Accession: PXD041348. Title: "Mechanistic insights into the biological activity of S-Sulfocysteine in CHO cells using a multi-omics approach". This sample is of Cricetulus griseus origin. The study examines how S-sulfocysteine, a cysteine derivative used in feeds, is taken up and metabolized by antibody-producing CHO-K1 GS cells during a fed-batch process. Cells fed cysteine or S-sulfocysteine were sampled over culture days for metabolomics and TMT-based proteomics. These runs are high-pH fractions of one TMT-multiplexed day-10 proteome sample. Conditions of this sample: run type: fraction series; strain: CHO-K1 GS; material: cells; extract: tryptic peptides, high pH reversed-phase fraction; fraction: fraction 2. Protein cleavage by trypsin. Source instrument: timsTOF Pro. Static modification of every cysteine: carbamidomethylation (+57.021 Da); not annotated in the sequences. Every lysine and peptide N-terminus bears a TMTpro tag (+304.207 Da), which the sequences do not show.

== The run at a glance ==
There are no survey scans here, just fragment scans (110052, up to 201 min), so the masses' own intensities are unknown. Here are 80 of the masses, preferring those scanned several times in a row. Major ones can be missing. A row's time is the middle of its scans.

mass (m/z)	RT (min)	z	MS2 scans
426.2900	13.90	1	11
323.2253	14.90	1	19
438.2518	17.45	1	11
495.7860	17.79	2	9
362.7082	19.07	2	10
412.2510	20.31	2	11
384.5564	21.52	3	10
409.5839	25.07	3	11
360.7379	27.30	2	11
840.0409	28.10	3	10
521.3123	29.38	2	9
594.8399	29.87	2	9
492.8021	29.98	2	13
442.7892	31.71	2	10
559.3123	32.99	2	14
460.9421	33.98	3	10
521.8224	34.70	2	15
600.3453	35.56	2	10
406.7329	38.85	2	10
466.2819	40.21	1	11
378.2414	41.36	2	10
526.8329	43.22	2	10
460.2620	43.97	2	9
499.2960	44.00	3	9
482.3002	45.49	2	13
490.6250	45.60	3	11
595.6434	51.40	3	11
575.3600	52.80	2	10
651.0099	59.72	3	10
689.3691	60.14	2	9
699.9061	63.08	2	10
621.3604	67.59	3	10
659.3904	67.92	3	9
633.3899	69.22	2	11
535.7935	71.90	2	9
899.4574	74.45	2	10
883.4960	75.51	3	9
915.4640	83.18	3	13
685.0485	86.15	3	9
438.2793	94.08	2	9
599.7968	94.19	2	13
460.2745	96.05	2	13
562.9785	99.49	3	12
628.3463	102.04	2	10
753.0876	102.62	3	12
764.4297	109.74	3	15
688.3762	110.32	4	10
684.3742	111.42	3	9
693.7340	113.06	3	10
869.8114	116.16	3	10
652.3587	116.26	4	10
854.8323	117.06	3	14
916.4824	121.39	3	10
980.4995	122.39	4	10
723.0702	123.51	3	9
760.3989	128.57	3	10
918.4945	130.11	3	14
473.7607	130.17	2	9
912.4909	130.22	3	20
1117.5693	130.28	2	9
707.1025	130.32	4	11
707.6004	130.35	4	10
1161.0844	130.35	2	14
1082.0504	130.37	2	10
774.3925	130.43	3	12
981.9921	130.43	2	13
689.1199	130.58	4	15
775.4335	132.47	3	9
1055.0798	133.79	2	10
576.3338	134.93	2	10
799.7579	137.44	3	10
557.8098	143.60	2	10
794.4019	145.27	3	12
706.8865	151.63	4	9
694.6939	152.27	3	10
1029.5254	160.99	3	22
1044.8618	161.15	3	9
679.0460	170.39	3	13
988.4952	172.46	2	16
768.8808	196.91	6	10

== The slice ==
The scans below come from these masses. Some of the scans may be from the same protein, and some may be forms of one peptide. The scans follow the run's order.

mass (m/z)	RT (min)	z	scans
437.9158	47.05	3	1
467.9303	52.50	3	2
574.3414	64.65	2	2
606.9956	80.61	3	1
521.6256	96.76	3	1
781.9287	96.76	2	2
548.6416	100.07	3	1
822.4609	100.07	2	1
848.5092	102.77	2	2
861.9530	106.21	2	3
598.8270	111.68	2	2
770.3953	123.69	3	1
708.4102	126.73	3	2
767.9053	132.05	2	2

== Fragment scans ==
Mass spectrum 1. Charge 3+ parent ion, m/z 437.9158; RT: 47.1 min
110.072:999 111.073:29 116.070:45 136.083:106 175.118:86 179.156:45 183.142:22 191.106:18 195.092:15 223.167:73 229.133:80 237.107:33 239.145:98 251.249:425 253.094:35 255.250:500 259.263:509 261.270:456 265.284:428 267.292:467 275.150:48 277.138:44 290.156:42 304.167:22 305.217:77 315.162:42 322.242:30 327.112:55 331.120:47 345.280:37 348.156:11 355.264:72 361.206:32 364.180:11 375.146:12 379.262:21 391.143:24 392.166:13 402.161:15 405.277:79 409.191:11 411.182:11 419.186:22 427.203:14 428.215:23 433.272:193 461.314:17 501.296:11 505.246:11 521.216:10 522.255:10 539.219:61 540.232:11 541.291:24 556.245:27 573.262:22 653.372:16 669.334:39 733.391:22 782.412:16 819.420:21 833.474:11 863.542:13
Explained peaks:
419.186	y3
556.245	y4
669.334	y5
782.412	y6
433.272	b1
402.161	y3-NH3
539.219	y4-NH3
405.277	a1
409.191	int. HDR
110.072	Imm-H
Putative peptide: QPLLHDRE (98%)

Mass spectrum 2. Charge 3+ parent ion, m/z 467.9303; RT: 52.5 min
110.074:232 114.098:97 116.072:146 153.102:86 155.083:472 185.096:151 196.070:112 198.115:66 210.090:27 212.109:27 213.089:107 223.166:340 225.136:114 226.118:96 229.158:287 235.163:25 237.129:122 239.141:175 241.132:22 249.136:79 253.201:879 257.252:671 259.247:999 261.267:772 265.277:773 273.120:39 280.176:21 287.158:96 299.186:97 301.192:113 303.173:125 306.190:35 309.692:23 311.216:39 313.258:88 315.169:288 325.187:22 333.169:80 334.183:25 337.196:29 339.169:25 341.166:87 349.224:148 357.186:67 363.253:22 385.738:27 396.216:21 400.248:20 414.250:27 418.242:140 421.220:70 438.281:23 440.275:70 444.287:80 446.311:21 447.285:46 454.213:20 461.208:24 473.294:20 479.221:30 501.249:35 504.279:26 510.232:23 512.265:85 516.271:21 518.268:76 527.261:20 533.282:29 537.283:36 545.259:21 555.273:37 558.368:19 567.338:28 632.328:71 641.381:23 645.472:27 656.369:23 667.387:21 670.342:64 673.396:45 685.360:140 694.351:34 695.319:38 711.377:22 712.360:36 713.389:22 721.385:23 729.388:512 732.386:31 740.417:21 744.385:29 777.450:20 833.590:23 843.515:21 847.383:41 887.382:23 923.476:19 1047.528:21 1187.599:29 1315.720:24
Explained peaks:
504.279	y4
632.328	y6
729.388	y7
558.368	b2
673.396	b3
337.196	b3++
273.120	y2-NH3
711.377	y7-H2O
712.360	y7-NH3
656.369	b3-NH3
Putative peptide: RPDPGALTDR (90%)

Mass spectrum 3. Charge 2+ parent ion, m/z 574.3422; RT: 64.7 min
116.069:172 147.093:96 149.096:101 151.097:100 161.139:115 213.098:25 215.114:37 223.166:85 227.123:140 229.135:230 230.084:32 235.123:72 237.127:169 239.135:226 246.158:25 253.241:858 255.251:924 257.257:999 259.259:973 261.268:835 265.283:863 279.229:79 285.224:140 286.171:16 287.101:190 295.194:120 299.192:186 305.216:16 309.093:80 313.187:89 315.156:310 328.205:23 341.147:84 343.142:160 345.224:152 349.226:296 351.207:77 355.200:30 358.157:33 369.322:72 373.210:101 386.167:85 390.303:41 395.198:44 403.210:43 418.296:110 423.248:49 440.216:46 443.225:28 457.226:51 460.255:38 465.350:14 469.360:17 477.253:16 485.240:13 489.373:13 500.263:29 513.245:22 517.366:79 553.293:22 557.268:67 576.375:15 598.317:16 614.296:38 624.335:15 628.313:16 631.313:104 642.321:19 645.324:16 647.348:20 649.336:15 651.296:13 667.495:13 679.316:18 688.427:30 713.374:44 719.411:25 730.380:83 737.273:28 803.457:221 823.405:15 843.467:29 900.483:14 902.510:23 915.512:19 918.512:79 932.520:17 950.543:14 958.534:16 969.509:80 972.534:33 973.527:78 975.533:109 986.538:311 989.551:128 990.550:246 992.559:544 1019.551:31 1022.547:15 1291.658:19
Explained peaks:
246.158	y2
345.224	y3
460.255	y4
631.313	y6
730.380	y7
418.296	b1
517.366	b2
688.427	b4
803.457	b5
902.510	b6
443.225	y4-NH3
557.268	y5-NH3
614.296	y6-NH3
390.303	a1
489.373	a2
305.216	whole tag
Putative peptide: LVGNDVAR (90%)

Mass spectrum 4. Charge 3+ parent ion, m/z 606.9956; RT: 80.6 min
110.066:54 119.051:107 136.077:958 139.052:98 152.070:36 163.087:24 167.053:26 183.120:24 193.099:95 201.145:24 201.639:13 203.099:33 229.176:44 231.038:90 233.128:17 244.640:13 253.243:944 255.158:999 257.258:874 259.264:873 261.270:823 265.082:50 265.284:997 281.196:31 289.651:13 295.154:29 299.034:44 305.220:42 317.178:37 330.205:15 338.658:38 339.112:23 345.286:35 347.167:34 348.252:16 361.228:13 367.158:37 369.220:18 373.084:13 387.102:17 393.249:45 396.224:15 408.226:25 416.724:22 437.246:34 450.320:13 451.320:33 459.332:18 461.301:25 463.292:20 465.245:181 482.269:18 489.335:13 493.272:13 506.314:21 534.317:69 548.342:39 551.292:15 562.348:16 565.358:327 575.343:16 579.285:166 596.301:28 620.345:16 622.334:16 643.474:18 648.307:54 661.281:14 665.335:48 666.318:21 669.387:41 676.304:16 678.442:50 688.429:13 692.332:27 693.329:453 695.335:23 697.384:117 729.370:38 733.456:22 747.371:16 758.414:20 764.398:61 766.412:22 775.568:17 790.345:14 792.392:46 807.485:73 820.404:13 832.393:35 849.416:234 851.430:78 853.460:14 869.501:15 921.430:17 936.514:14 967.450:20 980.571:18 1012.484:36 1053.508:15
Explained peaks:
451.320	y1
565.358	y2
678.442	y3
807.485	y4
465.245	b1
579.285	b2
693.329	b3
792.392	b4
849.416	b5
1012.484	b6
548.342	y2-NH3
676.304	b3-NH3
832.393	b5-NH3
437.246	a1
551.292	a2
665.335	a3
764.398	a4
136.077	Imm-Y
Putative peptide: CNNVGYEINK (99%)

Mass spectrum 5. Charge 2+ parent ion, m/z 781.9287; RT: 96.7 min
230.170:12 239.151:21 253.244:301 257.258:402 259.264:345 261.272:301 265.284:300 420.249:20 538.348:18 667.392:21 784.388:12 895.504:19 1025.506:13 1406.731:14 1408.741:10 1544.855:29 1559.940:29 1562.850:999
Explained peaks:
538.348	y2
667.392	y3
895.504	y5
1025.506	b6
1562.850	precursor
Putative peptide: DFTDIESK (90%)

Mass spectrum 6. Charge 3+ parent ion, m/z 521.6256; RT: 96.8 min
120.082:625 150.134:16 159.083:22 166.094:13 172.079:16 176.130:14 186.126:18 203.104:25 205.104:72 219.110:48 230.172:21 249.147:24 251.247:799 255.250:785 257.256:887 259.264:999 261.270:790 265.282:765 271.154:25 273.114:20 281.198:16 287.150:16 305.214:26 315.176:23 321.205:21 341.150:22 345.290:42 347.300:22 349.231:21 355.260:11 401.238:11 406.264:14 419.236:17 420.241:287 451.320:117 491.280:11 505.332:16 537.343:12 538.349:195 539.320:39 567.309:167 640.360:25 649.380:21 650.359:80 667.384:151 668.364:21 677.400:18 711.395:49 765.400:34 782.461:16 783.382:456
Explained peaks:
451.320	y1
538.349	y2
420.241	b1
567.309	b2
668.364	b3
783.382	b4
649.380	y3-H2O
539.320	a2
640.360	a3
120.082	Imm-F
305.214	whole tag
Putative peptide: DFTDIESK (99%)

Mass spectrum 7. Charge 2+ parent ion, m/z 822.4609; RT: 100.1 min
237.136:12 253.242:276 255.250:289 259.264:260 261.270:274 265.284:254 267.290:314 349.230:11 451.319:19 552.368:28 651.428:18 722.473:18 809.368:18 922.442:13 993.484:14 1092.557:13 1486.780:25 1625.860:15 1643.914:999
Explained peaks:
451.319	y1
552.368	y2
651.428	y3
722.473	y4
809.368	b4
922.442	b5
993.484	b6
1092.557	b7
1643.914	precursor
Putative peptide: EEMDLAVTK (90%)

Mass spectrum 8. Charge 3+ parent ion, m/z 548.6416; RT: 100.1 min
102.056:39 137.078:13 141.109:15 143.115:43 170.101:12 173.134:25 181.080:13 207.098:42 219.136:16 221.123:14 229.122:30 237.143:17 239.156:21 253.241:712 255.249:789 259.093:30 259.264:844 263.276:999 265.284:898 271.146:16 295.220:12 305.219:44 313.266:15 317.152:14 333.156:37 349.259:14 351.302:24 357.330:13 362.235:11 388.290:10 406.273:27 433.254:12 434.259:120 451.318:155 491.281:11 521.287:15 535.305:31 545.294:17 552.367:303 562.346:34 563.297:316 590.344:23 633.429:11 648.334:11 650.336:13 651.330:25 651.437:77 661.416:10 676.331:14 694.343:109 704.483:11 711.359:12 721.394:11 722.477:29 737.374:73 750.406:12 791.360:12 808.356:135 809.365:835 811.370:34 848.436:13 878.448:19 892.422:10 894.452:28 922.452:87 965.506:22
The same neutral mass as scan 7, at another charge and at about the same time. Recurring here: scan 7's b4, b5, y1, y2, y3 and y4.
Explained peaks:
451.318	y1
552.367	y2
651.437	y3
722.477	y4
434.259	b1
563.297	b2
694.343	b3
809.365	b4
922.452	b5
633.429	y3-H2O
545.294	b2-H2O
676.331	b3-H2O
791.360	b4-H2O
535.305	a2
894.452	a5
102.056	Imm-E
Putative peptide: EEMDLAVTK (99%)

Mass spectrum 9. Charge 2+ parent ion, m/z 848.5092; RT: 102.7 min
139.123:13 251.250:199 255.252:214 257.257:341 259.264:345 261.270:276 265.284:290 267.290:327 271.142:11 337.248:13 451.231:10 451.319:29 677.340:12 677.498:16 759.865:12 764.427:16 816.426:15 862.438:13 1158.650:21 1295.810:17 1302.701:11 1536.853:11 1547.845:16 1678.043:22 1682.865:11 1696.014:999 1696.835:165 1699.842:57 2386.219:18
Explained peaks:
451.319	y1
677.498	y3
677.340	b3
1696.014	precursor
Putative peptide: EQDQTLLLK (90%)

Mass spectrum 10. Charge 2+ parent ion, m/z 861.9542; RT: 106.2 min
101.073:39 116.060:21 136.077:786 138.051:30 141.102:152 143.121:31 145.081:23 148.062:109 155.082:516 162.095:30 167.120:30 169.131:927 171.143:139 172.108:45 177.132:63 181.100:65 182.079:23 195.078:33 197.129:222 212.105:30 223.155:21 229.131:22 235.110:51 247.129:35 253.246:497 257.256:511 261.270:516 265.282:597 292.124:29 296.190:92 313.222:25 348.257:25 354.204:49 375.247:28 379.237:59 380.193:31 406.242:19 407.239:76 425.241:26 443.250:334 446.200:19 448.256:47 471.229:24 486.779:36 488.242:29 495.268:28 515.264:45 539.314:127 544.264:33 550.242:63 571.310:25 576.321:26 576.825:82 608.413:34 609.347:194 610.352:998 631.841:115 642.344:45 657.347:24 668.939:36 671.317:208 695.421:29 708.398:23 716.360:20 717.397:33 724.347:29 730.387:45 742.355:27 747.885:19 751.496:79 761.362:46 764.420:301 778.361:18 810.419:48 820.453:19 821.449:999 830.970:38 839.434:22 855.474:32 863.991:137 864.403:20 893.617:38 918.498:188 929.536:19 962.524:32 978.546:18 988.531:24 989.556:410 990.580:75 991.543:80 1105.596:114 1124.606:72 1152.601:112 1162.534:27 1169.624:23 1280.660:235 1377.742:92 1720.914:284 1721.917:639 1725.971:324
Explained peaks:
148.062	y1
247.129	y2
443.250	y4
571.310	y5
539.314	b2
610.352	b3
764.420	b5
821.449	b6
918.498	b7
1152.601	b9
1280.660	b10
425.241	y4-H2O
716.360	y6-H2O
348.257	a1
1124.606	a9
212.105	int. PGG
380.193	int. PGGPA
136.077	Imm-Y
Putative peptide: AYAPGGPAYQPVVE (99%)

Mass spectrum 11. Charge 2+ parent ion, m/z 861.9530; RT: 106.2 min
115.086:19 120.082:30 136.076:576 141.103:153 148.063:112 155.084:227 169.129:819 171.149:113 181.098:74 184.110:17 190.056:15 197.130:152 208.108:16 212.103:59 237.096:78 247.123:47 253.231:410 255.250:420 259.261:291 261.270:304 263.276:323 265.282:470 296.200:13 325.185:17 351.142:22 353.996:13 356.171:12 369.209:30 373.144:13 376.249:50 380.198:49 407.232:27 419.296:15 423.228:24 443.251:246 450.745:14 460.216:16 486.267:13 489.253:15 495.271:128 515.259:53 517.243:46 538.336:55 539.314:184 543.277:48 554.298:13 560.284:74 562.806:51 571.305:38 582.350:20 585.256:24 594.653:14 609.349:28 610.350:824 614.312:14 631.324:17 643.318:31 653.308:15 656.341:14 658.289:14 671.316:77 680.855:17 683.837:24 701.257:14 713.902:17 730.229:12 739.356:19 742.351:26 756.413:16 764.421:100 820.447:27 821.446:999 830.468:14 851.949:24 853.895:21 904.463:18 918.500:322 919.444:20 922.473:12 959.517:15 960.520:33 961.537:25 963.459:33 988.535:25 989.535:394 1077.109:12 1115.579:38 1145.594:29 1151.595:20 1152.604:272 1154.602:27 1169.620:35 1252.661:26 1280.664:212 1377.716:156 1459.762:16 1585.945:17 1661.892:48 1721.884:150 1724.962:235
The same precursor as scan 10 and at about the same time. The peaks in common include that scan's b5, b6, b7, b9, b10, y1, y4 and y5.
Explained peaks:
148.063	y1
443.251	y4
571.305	y5
376.249	b1
539.314	b2
610.350	b3
764.421	b5
821.446	b6
918.500	b7
989.535	b8
1152.604	b9
1280.664	b10
1377.716	b11
1459.762	b12-NH3
582.350	a3
961.537	a8
1252.661	a10
197.130	int. PV
212.103	int. PGG
325.185	int. QPV
460.216	int. PAYQ
656.341	int. PAYQPV
136.076	Imm-Y
Putative peptide: AYAPGGPAYQPVVE (99%)

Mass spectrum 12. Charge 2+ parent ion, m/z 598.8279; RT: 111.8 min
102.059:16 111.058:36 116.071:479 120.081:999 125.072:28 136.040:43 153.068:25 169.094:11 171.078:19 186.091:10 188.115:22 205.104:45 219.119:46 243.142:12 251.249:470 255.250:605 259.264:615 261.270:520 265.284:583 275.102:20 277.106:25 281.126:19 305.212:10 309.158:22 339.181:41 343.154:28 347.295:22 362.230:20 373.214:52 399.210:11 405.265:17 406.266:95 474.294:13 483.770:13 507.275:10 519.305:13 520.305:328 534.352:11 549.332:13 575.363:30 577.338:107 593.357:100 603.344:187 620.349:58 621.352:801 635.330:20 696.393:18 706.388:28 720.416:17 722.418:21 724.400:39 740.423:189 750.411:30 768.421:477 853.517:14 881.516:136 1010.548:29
Explained peaks:
116.071	y1
406.266	b1
520.305	b2
621.352	b3
768.421	b4
1010.548	b6
603.344	b3-H2O
750.411	b4-H2O
593.357	a3
740.423	a4
120.081	Imm-F
305.212	whole tag
Putative peptide: TNTFLEAP (99%)

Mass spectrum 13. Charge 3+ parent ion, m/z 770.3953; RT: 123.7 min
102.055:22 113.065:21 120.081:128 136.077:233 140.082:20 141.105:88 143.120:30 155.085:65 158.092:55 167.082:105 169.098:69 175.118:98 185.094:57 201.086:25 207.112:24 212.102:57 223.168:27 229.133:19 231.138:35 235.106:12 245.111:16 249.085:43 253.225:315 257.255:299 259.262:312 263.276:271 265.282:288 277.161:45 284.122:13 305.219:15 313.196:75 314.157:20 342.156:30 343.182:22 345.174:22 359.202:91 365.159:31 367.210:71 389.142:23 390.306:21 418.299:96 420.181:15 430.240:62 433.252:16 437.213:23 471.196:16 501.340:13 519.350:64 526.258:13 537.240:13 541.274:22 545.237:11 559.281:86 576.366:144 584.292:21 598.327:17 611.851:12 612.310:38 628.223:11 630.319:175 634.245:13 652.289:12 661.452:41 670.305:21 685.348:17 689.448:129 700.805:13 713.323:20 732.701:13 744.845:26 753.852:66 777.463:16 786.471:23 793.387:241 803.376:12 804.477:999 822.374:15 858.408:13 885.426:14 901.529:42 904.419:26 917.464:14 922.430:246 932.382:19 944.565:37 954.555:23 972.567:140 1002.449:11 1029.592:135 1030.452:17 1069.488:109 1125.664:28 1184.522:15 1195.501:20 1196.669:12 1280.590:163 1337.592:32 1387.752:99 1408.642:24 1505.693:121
Explained peaks:
175.118	y1
359.202	y3
430.240	y4
559.281	y5
630.319	y6
793.387	y7
922.430	y8
1069.488	y9
1280.590	y11
1337.592	y12
1408.642	y13
1505.693	y14
418.299	b1
519.350	b2
576.366	b3
689.448	b4
804.477	b5
901.529	b6
972.567	b7
1029.592	b8
1387.752	b11
158.092	y1-NH3
207.112	y4-NH3++
541.274	y5-H2O
612.310	y6-H2O
904.419	y8-H2O
744.845	y14-NH3++
858.408	y16-H2O++
501.340	b2-H2O
786.471	b5-H2O
954.555	b7-H2O
390.306	a1
661.452	a4
944.565	a7
169.098	int. PA
201.086	int. AE
212.102	int. PN
235.106	int. YA
284.122	int. DPA
437.213	int. PAGPN
102.055	Imm-E
120.081	Imm-F
136.077	Imm-Y
Putative peptide: ITGLDPAGPNFEYAEAPSR (99%)

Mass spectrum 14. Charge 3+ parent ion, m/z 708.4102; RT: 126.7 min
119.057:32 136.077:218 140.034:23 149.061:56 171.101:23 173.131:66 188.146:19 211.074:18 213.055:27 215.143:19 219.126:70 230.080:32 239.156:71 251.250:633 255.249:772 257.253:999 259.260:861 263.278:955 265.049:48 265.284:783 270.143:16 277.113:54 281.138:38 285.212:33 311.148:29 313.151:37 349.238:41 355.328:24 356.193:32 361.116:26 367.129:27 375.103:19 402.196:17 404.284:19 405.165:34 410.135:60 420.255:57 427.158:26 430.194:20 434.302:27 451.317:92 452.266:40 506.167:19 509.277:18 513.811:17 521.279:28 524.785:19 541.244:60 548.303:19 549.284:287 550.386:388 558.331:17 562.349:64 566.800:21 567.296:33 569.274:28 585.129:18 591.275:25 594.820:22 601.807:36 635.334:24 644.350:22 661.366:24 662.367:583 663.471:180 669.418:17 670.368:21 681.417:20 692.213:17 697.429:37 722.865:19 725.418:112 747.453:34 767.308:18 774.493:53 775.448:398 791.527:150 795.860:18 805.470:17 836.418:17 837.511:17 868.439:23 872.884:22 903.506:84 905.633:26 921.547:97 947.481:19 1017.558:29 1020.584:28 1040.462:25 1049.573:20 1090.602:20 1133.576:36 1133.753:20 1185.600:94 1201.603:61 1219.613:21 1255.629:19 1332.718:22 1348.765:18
Explained peaks:
451.317	y1
550.386	y2
663.471	y3
791.527	y4
1348.765	y9
549.284	b2
662.367	b3
775.448	b4
903.506	b5
1017.558	b6
1219.613	b8
774.493	y4-NH3
644.350	b3-H2O
1201.603	b8-H2O
521.279	a2
747.453	a4
356.193	int. LQN
430.194	int. NDSI
Putative peptide: DELLQNDSIQIVK (99%)

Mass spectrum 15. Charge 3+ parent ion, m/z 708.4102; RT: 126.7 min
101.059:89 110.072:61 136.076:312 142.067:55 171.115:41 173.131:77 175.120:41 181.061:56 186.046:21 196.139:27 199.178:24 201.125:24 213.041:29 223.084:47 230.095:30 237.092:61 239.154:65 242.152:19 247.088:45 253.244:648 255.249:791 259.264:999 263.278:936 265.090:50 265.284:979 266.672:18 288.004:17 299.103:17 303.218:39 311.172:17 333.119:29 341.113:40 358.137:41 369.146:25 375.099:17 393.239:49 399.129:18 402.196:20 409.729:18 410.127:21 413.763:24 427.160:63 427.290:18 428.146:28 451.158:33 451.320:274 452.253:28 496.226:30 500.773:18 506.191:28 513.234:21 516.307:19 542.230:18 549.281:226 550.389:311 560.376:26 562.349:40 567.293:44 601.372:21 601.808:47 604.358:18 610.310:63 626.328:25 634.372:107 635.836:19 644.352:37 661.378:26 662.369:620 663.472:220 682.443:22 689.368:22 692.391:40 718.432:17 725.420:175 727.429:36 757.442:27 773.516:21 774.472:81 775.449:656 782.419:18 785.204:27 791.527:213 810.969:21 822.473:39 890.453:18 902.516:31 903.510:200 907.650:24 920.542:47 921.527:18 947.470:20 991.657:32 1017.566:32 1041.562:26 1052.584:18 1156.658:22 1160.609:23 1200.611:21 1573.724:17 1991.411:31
The same precursor as scan 14 and at about the same time. Recurring here: scan 14's b3, b4, b5, b6, y1, y2, y3 and y4.
Explained peaks:
451.320	y1
550.389	y2
663.472	y3
791.527	y4
991.657	y6
549.281	b2
662.369	b3
775.449	b4
903.510	b5
1017.566	b6
773.516	y4-H2O
644.352	b3-H2O
757.442	b4-H2O
634.372	a3
358.137	int. QND
Putative peptide: DELLQNDSIQIVK (99%)

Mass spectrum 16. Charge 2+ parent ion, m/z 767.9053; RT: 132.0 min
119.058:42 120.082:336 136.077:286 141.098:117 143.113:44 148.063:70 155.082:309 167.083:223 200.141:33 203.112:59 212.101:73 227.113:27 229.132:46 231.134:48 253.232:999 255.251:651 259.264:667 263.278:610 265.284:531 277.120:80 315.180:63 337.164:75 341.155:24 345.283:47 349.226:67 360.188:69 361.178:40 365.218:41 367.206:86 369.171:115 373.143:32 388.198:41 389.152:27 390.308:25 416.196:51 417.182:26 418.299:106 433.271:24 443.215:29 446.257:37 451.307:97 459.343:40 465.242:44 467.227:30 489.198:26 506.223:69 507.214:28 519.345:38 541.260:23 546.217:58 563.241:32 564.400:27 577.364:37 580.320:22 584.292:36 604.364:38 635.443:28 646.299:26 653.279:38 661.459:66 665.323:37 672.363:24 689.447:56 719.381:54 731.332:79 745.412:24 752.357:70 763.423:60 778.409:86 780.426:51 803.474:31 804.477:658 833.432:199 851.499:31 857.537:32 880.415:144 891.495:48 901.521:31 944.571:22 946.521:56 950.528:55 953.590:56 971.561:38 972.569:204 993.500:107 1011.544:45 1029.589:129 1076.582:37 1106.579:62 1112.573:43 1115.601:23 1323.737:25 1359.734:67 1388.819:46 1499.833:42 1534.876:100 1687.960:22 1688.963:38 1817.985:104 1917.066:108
Compared with scan 13, this peptide measures about 774.37 Da lighter. Shared peaks include that scan's b1, b2, b4, b5, b6, b7 and b8. Moved by the same mass: that scan's y8 to 148.063 (y1 here), y11 to 506.223 (y4 here), y14 to 731.332 (y7 here).
Explained peaks:
148.063	y1
506.223	y4
563.241	y5
731.332	y7
418.299	b1
519.345	b2
689.447	b4
804.477	b5
901.521	b6
972.569	b7
1029.589	b8
277.120	y2-H2O
489.198	y4-NH3
546.217	y5-NH3
390.308	a1
661.459	a4
944.571	a7
120.082	Imm-F
Putative peptide: ITGLDPAGPNFE (99%)

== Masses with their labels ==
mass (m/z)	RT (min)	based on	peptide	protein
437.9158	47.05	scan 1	QPLLHDRE	Lysosomal membrane ascorbate-dependent ferrireductase CYB561A3 (G3II71)
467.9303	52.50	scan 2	RPDPGALTDR	Lysosomal membrane ascorbate-dependent ferrireductase CYB561A3 (G3II71)
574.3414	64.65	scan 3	LVGNDVAR	Lipoprotein lipase (A0A061IKA1)
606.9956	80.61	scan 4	CNNVGYEINK	Lipoprotein lipase (A0A061IKA1)
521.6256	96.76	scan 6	DFTDIESK	Lipoprotein lipase (A0A061IKA1)
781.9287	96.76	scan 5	DFTDIESK	Lipoprotein lipase (A0A061IKA1)
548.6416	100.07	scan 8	EEMDLAVTK	Coasy
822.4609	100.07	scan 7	EEMDLAVTK	Coasy
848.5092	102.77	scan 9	EQDQTLLLK	CLIP-associating protein 1 (A0A8C2LVA9)
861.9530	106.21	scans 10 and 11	AYAPGGPAYQPVVE	Coasy
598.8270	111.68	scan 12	TNTFLEAP	Proteasome activator subunit 3 interacting protein 1 (A0A8C2MC18)
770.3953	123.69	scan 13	ITGLDPAGPNFEYAEAPSR	Lipoprotein lipase (A0A061IKA1)
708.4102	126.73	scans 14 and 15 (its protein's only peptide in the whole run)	DELLQNDSIQIVK	Chitobiosyldiphosphodolichol beta-mannosyltransferase (A0A8C2MH69) (rests on one peptide)
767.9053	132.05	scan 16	ITGLDPAGPNFE	Lipoprotein lipase (A0A061IKA1)

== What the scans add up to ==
- Scans 1 and 2: 2 peptides of Lysosomal membrane ascorbate-dependent ferrireductase CYB561A3 (LOC100764433, G3II71). These scans cover residues 225-242 of its 242 residues.
- Scans 3, 4, 5, 6, 13 and 16: 5 peptides of Lipoprotein lipase (H671_1g2493, A0A061IKA1). These scans cover residues 33-40, 130-137, 179-197 and 310-319 of its 487 residues.
- Scans 7, 8, 10 and 11: 2 peptides of Bifunctional coenzyme A synthase (Coasy, G3HLX5). These scans cover residues 394-407 and 453-461 of its 563 residues.